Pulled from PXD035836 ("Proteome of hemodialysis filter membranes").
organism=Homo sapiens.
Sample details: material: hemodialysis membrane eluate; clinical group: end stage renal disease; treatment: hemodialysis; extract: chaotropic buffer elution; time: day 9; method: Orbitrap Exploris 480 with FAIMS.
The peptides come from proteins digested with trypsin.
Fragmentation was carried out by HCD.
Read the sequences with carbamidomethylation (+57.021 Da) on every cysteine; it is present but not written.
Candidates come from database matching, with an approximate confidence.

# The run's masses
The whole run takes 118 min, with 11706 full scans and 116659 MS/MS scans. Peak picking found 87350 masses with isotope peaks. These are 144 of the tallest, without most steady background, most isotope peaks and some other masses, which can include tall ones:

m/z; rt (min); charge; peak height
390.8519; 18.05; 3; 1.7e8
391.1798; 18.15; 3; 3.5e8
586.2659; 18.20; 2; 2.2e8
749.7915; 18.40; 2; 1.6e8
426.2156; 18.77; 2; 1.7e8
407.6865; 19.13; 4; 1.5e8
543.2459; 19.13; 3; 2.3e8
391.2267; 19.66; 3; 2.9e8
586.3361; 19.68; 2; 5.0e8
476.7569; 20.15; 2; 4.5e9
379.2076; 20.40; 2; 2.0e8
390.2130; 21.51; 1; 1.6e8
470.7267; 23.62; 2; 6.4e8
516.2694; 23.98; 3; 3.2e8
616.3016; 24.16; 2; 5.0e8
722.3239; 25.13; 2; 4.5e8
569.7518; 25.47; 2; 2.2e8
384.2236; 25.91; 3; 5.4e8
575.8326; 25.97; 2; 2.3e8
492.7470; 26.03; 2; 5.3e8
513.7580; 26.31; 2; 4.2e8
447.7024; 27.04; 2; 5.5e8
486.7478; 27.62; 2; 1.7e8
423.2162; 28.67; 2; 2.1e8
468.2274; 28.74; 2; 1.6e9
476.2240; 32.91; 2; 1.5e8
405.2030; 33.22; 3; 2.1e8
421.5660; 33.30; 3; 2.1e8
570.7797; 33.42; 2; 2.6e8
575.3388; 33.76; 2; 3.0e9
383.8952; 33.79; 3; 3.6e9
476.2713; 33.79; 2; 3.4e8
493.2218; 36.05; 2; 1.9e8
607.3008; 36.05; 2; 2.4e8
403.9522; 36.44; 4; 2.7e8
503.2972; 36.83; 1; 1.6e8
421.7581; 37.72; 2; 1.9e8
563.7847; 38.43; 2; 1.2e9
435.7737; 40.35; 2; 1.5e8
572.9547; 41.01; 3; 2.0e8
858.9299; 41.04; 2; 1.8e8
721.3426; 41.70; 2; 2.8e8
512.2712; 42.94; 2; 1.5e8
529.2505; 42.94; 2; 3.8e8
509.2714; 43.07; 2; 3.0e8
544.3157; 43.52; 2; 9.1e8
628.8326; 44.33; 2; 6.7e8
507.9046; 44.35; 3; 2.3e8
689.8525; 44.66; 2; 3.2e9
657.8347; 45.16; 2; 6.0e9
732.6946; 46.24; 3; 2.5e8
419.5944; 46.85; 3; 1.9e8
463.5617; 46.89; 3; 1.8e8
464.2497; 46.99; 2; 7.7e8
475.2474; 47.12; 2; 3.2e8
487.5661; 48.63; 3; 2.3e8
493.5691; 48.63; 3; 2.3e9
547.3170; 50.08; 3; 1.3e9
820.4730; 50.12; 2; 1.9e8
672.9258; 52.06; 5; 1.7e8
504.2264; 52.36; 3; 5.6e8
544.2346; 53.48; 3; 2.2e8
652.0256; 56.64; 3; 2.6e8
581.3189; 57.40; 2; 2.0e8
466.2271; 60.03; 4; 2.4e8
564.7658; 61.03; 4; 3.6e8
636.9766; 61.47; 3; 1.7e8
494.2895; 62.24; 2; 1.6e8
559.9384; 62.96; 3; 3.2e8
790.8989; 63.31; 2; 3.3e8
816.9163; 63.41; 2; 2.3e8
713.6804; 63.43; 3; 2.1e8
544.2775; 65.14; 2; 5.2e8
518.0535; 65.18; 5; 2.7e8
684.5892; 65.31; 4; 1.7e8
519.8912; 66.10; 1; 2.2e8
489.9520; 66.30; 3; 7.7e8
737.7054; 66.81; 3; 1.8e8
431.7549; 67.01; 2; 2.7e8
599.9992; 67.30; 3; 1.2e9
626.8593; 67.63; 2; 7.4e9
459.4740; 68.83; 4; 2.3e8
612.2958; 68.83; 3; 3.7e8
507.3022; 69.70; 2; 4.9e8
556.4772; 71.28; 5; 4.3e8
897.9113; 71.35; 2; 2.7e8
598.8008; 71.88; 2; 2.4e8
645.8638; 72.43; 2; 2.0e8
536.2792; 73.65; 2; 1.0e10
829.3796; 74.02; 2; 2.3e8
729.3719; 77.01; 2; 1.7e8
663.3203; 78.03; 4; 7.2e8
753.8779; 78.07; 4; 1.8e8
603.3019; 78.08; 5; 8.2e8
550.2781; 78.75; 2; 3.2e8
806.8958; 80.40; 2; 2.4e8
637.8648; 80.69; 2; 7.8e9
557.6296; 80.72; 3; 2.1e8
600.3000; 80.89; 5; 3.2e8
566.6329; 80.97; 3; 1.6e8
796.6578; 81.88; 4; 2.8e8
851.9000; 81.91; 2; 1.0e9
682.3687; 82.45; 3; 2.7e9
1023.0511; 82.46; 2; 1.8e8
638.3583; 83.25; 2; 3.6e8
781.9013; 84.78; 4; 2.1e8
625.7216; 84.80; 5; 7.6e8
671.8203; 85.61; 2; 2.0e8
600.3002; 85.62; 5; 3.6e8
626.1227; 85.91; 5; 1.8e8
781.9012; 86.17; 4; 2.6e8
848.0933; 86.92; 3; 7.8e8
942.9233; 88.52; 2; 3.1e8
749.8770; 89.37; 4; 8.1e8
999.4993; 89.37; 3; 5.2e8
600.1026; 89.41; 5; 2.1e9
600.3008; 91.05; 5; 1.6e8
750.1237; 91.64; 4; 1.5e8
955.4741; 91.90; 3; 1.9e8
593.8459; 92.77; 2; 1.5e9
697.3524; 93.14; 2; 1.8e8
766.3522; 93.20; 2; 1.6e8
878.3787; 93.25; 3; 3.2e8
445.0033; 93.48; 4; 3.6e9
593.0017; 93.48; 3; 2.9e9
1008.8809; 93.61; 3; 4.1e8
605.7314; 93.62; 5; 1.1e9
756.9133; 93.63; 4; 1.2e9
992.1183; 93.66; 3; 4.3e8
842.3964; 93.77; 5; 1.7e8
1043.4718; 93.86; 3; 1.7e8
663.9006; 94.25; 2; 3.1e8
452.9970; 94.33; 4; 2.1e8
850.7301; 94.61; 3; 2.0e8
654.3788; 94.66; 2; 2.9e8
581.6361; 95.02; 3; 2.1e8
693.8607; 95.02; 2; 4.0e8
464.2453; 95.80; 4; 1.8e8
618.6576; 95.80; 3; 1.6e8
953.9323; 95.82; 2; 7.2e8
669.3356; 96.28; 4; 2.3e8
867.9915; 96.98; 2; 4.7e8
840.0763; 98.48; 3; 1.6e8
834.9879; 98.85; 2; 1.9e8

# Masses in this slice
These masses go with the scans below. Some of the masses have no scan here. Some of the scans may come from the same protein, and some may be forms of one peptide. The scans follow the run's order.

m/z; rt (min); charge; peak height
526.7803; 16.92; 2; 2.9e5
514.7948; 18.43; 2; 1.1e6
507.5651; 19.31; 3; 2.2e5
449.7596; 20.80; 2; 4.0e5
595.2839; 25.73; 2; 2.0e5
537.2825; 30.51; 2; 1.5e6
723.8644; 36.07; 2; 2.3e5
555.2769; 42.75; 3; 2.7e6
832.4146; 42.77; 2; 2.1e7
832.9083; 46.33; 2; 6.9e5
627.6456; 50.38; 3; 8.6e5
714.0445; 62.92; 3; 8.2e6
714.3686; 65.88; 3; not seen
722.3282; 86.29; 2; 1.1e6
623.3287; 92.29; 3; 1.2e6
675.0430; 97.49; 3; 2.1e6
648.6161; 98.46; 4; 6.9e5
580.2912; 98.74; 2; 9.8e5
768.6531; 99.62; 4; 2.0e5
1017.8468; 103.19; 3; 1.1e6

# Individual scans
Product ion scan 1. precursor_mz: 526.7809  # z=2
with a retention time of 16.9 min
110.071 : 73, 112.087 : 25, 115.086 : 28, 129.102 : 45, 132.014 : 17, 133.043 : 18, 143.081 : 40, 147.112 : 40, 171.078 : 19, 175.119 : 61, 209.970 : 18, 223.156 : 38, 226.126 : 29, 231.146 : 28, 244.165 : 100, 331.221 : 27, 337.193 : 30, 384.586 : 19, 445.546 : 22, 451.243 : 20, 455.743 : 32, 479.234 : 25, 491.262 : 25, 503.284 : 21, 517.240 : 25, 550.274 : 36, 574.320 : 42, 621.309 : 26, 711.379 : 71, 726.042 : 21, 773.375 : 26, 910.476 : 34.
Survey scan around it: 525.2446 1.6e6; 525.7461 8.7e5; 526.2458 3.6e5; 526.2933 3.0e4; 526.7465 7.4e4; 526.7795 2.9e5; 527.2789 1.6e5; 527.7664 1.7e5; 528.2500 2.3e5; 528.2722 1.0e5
Interpretation: AAAQHAASTPK 99%
From: Talin-1 (TLN1, Q9Y490)
Assignments:
244.165,y2
110.071,immonium H
711.379,y7
129.102,y1-H2O
574.320,y6
147.112,y1
143.081,b2
550.274,b6
910.476,y9
455.743,y9++
115.086,a2
621.309,b7
479.234,b5
491.262,y10++
503.284,y5
451.243,a5

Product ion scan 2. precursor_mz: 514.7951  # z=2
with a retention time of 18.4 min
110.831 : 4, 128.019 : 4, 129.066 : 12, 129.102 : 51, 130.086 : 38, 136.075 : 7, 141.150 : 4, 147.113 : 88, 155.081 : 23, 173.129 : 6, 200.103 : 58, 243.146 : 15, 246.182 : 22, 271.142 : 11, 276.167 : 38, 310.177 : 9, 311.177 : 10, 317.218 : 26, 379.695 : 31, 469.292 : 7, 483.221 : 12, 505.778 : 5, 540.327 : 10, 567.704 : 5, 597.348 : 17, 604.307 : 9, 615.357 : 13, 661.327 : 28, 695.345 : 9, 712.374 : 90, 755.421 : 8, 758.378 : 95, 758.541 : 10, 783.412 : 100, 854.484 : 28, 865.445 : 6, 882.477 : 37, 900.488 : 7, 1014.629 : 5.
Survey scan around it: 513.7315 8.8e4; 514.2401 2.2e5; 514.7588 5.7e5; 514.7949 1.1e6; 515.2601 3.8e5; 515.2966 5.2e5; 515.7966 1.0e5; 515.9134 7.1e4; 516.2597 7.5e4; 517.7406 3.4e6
Interpretation: RLQAAGN(+0.98)AVK 99%
From: Talin-1 (TLN1, Q9Y490) (or a close relative)
Assignments:
783.412,b8
712.374,b7
147.113,y1
200.103,int. QA
129.102,y1-H2O
130.086,y1-NH3
882.477,b9
854.484,a9
317.218,y3
246.182,y2
597.348,b6
129.066,int. AG
271.142,int. QAA
540.327,b5
695.345,b7-NH3
755.421,a8
469.292,b4
865.445,b9-NH3

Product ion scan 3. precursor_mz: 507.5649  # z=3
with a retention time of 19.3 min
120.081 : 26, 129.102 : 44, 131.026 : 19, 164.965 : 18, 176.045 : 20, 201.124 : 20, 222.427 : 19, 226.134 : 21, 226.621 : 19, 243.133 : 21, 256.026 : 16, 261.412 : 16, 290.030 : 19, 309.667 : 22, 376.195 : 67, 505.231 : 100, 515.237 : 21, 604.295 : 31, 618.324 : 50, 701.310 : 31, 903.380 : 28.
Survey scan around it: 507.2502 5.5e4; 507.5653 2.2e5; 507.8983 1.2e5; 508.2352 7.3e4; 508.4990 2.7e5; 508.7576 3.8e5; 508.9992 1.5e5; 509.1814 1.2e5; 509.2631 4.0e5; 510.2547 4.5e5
Interpretation: KADAEGESDLENSR 90%
From: Talin-1 (TLN1, Q9Y490)
Assignments:
505.231,y4
376.195,y3
618.324,y5
701.310,b7
903.380,b9
309.667,y5++
515.237,b5
243.133,int. LE

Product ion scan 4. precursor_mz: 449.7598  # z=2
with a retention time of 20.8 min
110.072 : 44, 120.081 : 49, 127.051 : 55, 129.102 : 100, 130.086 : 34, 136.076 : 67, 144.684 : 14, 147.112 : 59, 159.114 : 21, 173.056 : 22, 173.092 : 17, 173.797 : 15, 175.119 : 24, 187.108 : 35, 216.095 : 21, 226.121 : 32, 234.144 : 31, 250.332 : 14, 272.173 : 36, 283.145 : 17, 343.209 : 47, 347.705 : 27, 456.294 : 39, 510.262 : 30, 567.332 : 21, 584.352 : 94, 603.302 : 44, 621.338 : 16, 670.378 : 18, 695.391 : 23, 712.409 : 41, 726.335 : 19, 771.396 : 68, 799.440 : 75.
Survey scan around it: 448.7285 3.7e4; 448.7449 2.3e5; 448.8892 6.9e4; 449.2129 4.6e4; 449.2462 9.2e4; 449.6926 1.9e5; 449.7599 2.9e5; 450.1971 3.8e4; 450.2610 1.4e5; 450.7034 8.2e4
Interpretation: VSQQLAPR 99%
From: Talin-1 (TLN1, Q9Y490)
Assignments:
584.352,y5
799.440,y7
343.209,y3
712.409,y6
456.294,y4
272.173,y2
187.108,b2
175.119,y1
695.391,y6-NH3
159.114,a2

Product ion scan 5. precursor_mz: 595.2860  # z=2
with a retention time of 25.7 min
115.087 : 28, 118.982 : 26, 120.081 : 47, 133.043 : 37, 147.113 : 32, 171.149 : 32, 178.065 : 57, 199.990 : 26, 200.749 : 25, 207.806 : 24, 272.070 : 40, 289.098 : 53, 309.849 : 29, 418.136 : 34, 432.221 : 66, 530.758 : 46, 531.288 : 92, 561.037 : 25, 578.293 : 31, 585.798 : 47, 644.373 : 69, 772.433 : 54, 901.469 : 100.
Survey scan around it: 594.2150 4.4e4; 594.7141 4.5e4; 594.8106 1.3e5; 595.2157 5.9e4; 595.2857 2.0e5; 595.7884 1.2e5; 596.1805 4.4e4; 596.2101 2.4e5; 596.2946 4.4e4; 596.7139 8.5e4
Interpretation: CQEQLVEAGR 99%
From: Talin-1 (TLN1, Q9Y490)
Assignments:
901.469,y8
531.288,y5
644.373,y6
432.221,y4
772.433,y7
289.098,b2
272.070,b2-NH3
133.043,a1
418.136,b3

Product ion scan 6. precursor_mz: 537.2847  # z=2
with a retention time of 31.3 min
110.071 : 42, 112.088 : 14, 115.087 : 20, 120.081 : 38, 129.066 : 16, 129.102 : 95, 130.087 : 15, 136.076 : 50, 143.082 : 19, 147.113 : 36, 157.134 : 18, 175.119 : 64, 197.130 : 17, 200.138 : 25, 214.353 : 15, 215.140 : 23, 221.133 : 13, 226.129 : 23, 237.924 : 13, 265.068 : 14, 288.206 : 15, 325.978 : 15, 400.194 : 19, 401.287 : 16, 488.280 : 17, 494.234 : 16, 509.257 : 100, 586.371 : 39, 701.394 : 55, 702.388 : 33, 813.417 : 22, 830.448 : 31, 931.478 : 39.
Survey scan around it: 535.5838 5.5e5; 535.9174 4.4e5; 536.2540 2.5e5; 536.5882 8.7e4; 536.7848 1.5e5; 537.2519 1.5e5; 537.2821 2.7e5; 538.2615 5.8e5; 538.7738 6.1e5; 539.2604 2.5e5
Interpretation: AATEDGQLLR 99%
From: Talin-1 (TLN1, Q9Y490)
Assignments:
175.119,y1
701.394,y6
931.478,y8
586.371,y5
830.448,y7
813.417,y7-NH3
115.087,a2
143.082,b2
401.287,y3
288.206,y2
112.088,immonium R-NH3

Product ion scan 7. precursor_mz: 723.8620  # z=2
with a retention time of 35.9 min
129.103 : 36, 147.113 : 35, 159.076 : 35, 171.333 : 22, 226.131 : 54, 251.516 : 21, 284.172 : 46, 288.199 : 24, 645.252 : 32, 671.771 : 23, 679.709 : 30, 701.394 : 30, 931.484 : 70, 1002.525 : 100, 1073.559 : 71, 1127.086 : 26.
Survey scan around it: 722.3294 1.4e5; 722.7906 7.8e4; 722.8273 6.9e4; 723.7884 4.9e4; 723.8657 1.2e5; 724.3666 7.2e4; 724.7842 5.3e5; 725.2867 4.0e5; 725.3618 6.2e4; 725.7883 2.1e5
Compared with scan 6, the neutral mass is about 373.15 Da heavier. Shared peaks include scan 6's y2, y6 and y8.
Interpretation: SASQAATEDGQLLR 90%
From: Talin-1 (TLN1, Q9Y490)
Assignments:
1002.525,y9
1073.559,y10
931.484,y8
159.076,b2
701.394,y6
288.199,y2

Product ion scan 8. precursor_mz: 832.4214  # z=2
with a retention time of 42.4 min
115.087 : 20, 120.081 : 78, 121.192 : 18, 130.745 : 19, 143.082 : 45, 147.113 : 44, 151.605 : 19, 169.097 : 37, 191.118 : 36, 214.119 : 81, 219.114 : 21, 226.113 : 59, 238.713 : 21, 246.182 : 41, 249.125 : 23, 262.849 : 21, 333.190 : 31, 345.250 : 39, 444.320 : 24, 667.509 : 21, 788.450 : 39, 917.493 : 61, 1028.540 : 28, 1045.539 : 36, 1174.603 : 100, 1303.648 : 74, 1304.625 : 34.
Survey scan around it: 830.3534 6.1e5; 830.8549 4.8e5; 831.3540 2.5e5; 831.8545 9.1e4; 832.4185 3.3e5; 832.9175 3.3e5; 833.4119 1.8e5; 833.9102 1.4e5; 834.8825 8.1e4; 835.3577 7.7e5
Interpretation: AAAFEEQENETVVVK 90%
From: Talin-1 (TLN1, Q9Y490)
Assignments:
1174.603,y10
214.119,b3
120.081,immonium F
1303.648,y11
917.493,y8
143.082,b2
147.113,y1
246.182,y2
345.250,y3
788.450,y7
1045.539,y9
191.118,int. AF-CO
1028.540,y9-NH3
444.320,y4
219.114,int. AF
115.087,a2

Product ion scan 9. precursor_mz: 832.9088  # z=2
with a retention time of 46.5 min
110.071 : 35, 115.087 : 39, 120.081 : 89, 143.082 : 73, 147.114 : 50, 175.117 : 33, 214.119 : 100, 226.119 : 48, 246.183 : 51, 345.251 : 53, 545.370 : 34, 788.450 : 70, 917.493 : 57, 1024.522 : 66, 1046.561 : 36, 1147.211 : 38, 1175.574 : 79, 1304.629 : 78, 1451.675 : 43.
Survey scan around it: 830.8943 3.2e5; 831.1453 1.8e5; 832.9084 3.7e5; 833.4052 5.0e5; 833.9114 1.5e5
Relative to scan 8, this peptide measures about 0.97 Da heavier. Shared peaks include that scan's b2, b3, y1, y2, y3, y7 and y8. Shifted by that mass: scan 8's y10 to 1175.574, y11 to 1304.629.
Interpretation: AAAFEEQ(+0.98)ENETVVVK 95%
From: Talin-1 (TLN1, Q9Y490)
Assignments:
214.119,b3
120.081,immonium F
1175.574,y10
1304.629,y11
143.082,b2
788.450,y7
917.493,y8
345.251,y3
246.183,y2
147.114,y1
1451.675,y12
115.087,a2
545.370,y5

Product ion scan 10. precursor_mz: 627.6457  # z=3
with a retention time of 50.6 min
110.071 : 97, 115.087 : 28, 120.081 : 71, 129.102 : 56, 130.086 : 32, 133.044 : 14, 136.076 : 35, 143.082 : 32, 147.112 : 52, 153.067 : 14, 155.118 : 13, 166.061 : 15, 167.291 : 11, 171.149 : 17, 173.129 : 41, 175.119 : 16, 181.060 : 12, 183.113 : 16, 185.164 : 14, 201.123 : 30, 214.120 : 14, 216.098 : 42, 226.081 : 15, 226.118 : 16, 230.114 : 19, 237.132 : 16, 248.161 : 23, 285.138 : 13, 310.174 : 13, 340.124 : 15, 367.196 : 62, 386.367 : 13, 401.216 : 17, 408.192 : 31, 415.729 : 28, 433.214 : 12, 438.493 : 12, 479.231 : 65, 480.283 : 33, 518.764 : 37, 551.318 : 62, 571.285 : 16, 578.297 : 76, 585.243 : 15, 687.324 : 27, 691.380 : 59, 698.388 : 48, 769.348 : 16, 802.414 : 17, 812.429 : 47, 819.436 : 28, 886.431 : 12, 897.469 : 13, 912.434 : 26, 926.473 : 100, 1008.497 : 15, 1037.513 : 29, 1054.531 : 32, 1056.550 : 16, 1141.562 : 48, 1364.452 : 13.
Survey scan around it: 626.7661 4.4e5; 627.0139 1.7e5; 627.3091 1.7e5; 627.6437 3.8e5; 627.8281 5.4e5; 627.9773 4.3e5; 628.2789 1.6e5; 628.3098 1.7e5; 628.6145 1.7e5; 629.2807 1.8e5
Interpretation: AAATQCALSTSQLVACTK 99%
From: Talin-1 (TLN1, Q9Y490)
Assignments:
578.297,y5
479.231,y4
691.380,y6
129.102,y1-H2O
147.112,y1
130.086,y1-NH3
143.082,b2
408.192,y3
819.436,y7
115.087,a2
248.161,y2
802.414,y7-NH3
401.216,y7-H2O++
585.243,b6-H2O
133.044,immonium C(cam)
214.120,b3

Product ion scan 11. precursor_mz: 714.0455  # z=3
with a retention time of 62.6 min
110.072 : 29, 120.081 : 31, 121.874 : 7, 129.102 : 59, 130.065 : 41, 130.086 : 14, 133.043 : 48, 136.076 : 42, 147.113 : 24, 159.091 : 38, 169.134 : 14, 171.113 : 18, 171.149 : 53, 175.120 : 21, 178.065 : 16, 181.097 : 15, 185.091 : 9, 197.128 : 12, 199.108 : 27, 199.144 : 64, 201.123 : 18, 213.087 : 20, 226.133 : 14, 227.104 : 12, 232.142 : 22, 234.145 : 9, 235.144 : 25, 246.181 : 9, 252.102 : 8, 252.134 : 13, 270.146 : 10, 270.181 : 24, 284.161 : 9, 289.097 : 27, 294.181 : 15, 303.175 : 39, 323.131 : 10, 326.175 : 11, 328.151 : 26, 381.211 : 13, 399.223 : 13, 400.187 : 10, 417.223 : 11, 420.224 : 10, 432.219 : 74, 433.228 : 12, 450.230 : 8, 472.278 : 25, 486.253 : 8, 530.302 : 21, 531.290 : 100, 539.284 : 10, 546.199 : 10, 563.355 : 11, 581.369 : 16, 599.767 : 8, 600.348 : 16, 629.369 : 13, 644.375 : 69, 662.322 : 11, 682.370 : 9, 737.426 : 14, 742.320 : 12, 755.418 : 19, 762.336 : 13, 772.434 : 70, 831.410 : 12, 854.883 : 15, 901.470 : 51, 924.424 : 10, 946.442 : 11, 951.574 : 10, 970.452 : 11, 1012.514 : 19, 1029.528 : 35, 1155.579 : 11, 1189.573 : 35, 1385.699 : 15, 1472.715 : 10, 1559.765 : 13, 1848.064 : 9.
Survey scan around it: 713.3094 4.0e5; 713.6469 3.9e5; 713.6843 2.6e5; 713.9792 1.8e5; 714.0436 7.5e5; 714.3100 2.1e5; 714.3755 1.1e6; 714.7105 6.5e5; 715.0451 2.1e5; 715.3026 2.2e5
Relative to scan 5, this peptide measures about 950.56 Da heavier. Recurring here: that scan's y4, y5, y6, y7 and y8.
Interpretation: VVAPTISSPVCQEQLVEAGR 99%
From: Talin-1 (TLN1, Q9Y490)
Assignments:
531.290,y5
432.219,y4
772.434,y7
644.375,y6
199.144,b2
171.149,a2
901.470,y8
133.043,immonium C(cam)
303.175,y3
1189.573,y10
1029.528,y9
199.108,int. PT
289.097,int. CQ
270.181,b3
232.142,y2
175.120,y1
1012.514,y9-NH3
755.418,b8
201.123,int. IS
171.113,int. VA
581.369,b6
1385.699,y12
181.097,int. PT-H2O
169.134,int. PV-CO
737.426,b8-H2O
399.223,int. PTIS
1559.765,y14
252.134,int. APT-H2O
197.128,int. PV
742.320,int. PVCQEQ
563.355,b6-H2O
546.199,int. CQEQ
270.146,int. APT
1472.715,y13
284.161,int. SPV
185.091,int. SP

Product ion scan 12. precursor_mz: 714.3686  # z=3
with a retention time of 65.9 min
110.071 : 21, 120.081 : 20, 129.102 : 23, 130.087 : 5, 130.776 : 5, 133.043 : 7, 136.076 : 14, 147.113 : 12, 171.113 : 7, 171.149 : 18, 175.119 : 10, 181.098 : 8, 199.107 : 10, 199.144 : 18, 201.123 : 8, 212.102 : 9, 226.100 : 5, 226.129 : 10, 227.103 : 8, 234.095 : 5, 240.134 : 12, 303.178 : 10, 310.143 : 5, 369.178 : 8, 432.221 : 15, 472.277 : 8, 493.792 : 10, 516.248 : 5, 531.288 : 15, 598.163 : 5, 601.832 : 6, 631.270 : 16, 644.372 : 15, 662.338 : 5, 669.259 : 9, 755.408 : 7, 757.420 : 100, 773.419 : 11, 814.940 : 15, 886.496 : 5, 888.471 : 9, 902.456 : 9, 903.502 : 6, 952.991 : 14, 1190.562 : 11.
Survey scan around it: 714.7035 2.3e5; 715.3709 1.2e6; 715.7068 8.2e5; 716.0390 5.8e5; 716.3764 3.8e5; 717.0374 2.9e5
Compared with scan 11, the neutral mass is about 0.97 Da heavier. Recurring here: scan 11's b2, y1, y3, y4, y5 and y6. Shifted by that mass: that scan's y7 to 773.419, y8 to 902.456, y10 to 1190.562.
Interpretation: VVAPTISSPVCQEQ(+0.98)LVEAGR 90%
From: Talin-1 (TLN1, Q9Y490)
Assignments:
199.144,b2
171.149,a2
531.288,y5
644.372,y6
432.221,y4
773.419,y7
1190.562,y10
303.178,y3
175.119,y1
902.456,y8
133.043,immonium C(cam)
755.408,y7-H2O

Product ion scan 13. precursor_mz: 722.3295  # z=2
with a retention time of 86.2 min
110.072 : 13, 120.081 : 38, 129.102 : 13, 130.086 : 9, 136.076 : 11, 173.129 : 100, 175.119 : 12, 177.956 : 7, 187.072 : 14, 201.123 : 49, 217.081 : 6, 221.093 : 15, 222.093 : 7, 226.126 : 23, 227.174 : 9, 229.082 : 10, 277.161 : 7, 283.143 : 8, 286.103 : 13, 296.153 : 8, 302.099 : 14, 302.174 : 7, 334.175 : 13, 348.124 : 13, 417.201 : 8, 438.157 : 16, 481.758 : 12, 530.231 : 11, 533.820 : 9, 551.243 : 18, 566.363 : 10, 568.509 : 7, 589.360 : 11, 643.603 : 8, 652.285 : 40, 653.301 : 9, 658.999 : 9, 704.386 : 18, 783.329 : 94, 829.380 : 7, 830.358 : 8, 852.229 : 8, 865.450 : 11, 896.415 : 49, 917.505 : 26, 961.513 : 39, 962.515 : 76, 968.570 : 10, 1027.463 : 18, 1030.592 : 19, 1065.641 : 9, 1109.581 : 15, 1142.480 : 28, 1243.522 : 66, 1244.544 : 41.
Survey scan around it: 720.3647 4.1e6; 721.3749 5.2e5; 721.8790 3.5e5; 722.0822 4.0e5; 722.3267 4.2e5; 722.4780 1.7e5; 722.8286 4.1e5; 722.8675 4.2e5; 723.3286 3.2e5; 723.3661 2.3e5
Interpretation: TVTDMLM(+31.99)TICAR 40%
From: Talin-1 (TLN1, Q9Y490), if the peptide is right
Assignments:
173.129,a2
201.123,b2
896.415,y7
1142.480,y9
1027.463,y8
348.124,int. TDM
175.119,y1
530.231,b5-H2O
417.201,b4
302.174,b3

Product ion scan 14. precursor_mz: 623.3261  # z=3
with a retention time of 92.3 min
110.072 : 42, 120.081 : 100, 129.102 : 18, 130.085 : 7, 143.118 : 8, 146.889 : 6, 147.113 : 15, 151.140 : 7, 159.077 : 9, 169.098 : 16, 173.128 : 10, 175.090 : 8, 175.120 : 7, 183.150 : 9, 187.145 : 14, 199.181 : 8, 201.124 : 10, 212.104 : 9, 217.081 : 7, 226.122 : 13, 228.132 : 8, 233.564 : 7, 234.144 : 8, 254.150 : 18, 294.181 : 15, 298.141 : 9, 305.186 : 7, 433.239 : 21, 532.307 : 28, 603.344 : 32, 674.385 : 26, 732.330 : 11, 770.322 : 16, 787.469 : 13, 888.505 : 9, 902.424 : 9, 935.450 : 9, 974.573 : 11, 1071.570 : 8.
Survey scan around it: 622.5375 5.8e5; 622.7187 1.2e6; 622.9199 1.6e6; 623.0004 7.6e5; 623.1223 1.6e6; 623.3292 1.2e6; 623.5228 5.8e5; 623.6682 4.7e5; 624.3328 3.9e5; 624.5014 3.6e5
Interpretation: MAQYFEPLTLAAVGAASK 99%
From: Talin-1 (TLN1, Q9Y490)
Assignments:
120.081,immonium F
603.344,y7
532.307,y6
674.385,y8
433.239,y5
129.102,y1-H2O
770.322,b6
147.113,y1
787.469,y9
888.505,y10
159.077,int. AS
234.144,y2
175.090,a2
228.132,int. AVG
305.186,y3
130.085,y1-NH3

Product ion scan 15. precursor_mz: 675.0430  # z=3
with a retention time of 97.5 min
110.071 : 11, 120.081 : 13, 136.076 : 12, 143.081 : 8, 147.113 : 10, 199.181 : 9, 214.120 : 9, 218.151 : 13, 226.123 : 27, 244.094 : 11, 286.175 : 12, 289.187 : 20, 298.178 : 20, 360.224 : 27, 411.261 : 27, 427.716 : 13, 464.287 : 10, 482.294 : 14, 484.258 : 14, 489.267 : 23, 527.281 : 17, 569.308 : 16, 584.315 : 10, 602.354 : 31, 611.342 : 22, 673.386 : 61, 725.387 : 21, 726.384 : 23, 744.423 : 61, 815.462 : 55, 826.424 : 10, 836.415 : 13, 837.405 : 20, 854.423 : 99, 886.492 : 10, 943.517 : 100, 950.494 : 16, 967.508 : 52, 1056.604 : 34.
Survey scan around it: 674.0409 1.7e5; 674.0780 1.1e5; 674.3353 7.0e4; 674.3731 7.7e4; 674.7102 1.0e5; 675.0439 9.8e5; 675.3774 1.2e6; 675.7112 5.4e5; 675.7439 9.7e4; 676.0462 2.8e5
Interpretation: PTVIAENELLGAAAAIEAAAK 99%
From: Talin-1 (TLN1, Q9Y490)
Assignments:
943.517,y11
854.423,b8
673.386,y7
744.423,y8
815.462,y9
967.508,b9
1056.604,y12
602.354,y6
360.224,y4
411.261,b4
489.267,y5
611.342,b6
725.387,b7
289.187,y3
837.405,b8-NH3
298.178,b3
950.494,b9-NH3
482.294,b5
218.151,y2
836.415,b8-H2O
244.094,int. EN
147.113,y1
464.287,b5-H2O
886.492,y10
214.120,int. AAA
143.081,int. AA

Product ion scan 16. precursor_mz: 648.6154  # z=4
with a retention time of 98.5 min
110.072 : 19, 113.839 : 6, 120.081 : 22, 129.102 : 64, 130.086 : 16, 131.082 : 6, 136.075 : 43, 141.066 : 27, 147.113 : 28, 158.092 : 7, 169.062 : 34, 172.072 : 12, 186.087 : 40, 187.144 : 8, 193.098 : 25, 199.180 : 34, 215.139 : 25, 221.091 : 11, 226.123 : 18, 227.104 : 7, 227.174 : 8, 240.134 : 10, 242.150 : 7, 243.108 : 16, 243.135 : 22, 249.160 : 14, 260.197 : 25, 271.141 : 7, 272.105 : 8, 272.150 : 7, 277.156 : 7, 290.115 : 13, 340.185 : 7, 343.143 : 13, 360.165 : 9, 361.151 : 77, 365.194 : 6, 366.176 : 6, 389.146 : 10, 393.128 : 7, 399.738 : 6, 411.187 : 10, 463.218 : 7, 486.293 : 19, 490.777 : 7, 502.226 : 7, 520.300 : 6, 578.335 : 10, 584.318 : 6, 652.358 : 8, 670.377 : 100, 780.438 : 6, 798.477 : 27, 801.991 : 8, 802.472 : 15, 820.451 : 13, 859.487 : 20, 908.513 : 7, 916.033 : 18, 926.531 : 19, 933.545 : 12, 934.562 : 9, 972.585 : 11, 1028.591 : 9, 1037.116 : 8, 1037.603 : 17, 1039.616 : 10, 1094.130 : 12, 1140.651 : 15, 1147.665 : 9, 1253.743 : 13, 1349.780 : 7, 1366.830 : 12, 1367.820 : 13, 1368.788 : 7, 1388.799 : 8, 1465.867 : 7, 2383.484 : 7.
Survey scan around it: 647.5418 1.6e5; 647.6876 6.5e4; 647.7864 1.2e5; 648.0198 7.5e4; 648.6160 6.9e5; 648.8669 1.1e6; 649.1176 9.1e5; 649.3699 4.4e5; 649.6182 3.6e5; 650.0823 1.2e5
Interpretation: ANGYLELLDHVLLTLQKPSPELK 99%
From: Talin-1 (TLN1, Q9Y490)
Assignments:
670.377,y6
129.102,y1-H2O
136.075,immonium Y
186.087,b2
199.180,int. LL-CO
169.062,b2-NH3
147.113,y1
798.477,y7
215.139,int. LT
193.098,int. GY-CO
260.197,y2
243.135,int. LE
859.487,y15++
926.531,y8
486.293,y4
110.072,immonium H
916.033,y16++
130.086,y1-NH3
243.108,b3
1140.651,y10
249.160,int. YL-CO
1253.743,y11
1366.830,y12
172.072,int. NG
972.585,y17++
221.091,int. GY
411.187,int. PSPE
1039.616,y9
389.146,b4-NH3
1028.591,y18-NH3++
1037.116,y18++
187.144,int. LT-CO
652.358,y6-H2O
227.174,int. LL
801.991,y14++
277.156,int. YL
908.513,y8-H2O
242.150,int. LQ
158.092,a2
227.104,int. PE
502.226,b5-NH3
463.218,int. GYLE
340.185,int. PEL
366.176,int. LDH
399.738,y7++

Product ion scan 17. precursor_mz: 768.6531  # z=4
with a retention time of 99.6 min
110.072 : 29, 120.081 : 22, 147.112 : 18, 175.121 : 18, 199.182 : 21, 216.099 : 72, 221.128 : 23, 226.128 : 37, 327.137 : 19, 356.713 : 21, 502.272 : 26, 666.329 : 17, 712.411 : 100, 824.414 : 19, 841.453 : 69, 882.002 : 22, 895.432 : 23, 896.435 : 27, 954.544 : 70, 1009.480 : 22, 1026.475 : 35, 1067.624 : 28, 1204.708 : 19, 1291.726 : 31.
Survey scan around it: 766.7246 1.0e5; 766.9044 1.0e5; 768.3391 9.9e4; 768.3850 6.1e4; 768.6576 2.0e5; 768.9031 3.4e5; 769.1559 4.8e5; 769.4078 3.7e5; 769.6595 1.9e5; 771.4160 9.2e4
Interpretation: SQEALHTQMLTAVQEISHLIEPLANAAR 90%
From: Talin-1 (TLN1, Q9Y490)
Assignments:
712.411,y7
216.099,b2
954.544,y9
841.453,y8
1026.475,b9
1291.726,y12
110.072,immonium H
1067.624,y10
502.272,y5
895.432,b8
356.713,y7++
327.137,b3-H2O
1204.708,y11
824.414,y8-NH3
175.121,y1
666.329,b6

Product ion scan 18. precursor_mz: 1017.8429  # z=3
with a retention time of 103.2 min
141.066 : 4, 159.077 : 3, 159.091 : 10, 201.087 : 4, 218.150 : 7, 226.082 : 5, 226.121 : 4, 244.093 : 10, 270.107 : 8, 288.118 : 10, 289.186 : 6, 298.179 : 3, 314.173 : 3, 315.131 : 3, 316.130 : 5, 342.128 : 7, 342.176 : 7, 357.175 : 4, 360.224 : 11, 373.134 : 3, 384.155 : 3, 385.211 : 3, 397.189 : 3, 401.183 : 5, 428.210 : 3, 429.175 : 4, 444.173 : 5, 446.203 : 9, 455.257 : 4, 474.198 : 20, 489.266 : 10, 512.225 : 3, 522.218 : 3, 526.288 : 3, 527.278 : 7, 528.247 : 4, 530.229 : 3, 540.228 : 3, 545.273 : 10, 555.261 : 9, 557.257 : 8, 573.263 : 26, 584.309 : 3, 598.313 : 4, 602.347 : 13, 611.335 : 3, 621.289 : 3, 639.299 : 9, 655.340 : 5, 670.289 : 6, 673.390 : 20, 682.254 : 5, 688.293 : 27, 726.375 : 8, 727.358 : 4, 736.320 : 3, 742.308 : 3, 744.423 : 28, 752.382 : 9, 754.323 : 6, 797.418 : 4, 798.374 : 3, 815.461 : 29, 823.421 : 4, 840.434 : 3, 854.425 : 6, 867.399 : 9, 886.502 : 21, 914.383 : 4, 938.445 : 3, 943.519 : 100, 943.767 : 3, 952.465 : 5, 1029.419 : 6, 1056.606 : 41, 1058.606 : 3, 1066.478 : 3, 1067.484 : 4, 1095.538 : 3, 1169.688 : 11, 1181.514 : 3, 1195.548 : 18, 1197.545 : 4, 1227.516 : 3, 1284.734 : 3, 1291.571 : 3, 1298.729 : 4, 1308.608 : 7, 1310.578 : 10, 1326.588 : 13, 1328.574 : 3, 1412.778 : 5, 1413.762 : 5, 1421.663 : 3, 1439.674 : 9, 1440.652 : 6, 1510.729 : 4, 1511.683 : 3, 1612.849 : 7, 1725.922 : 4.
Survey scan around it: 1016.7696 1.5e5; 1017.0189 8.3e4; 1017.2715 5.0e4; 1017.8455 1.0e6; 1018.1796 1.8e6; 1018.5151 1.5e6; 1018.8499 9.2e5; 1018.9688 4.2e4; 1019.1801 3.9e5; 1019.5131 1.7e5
Against scan 15, this peptide measures about 1028.40 Da heavier. Shared peaks include that scan's y5, y6, y7, y8, y9, y10, y11 and y12. Shifted by that mass: scan 15's b3 to 1326.588 (b12 here), b4 to 1439.674 (b13 here).
Interpretation: GTEWVDPEDPTVIAENELLGAAAAIEAAAK 99%
From: Talin-1 (TLN1, Q9Y490)
Assignments:
943.519,y11
1056.606,y12
815.461,y9
744.423,y8
688.293,b6
573.263,b5
886.502,y10
474.198,b4
673.390,y7
602.347,y6
1326.588,b12
1169.688,y13
360.224,y4
244.093,int. EN
159.091,immonium W
288.118,b3
545.273,a5
489.266,y5
446.203,a4
555.261,b5-H2O
1439.674,b13
639.299,int. PEDPTV
270.107,b3-H2O
342.128,int. DPE
1612.849,y17
218.150,y2
1029.419,b9
289.186,y3
670.289,b6-H2O
444.173,int. AENE
226.082,int. EN-H2O
401.183,int. WVD
316.130,int. EW
1412.778,y15
914.383,b8
201.087,int. AE
1298.729,y14
1510.729,b14
141.066,b2-H2O
357.175,int. NEL
1725.922,y18
315.131,int. AEN
1421.663,b13-H2O
385.211,int. AAIE
373.134,int. ENE
1227.516,b11
159.077,b2
314.173,int. IAE
540.228,int. PEDPT

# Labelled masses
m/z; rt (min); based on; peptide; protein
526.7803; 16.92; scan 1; AAAQHAASTPK; TLN1
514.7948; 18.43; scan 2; RLQAAGN(+0.98)AVK; TLN1 (or a close relative)
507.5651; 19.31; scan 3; KADAEGESDLENSR; TLN1
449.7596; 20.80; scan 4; VSQQLAPR; TLN1
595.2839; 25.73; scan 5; CQEQLVEAGR; TLN1
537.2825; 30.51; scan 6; AATEDGQLLR; TLN1
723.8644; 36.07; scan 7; SASQAATEDGQLLR; TLN1
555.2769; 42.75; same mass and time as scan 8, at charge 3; AAAFEEQENETVVVK; TLN1
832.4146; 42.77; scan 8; AAAFEEQENETVVVK; TLN1
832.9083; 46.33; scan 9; AAAFEEQ(+0.98)ENETVVVK; TLN1
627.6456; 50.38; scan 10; AAATQCALSTSQLVACTK; TLN1
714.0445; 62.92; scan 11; VVAPTISSPVCQEQLVEAGR; TLN1
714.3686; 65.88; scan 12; VVAPTISSPVCQEQ(+0.98)LVEAGR; TLN1
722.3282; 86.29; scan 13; TVTDMLM(+31.99)TICAR (only a guess); TLN1, if the peptide is right
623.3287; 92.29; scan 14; MAQYFEPLTLAAVGAASK; TLN1
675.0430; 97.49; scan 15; PTVIAENELLGAAAAIEAAAK; TLN1
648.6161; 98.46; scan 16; ANGYLELLDHVLLTLQKPSPELK; TLN1
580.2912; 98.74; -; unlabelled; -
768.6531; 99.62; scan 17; SQEALHTQMLTAVQEISHLIEPLANAAR; TLN1
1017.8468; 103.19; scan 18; GTEWVDPEDPTVIAENELLGAAAAIEAAAK; TLN1

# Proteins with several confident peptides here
- Scans 1, 2, 3, 4, 5, 6, 7, 8, 9, 10, 11, 12, 14, 15, 16, 17 and 18: 15 peptides of Talin-1 (TLN1, Q9Y490). These scans cover residues 704-741, 752-765, 841-854, 933-943, 1683-1690, 1694-1721, 1734-1751, 2244-2266, 2292-2321, 2455-2464 and 2477-2491 of its 2541 residues. 1 of the peptides could also come from a close relative. Scan 13 may belong here too.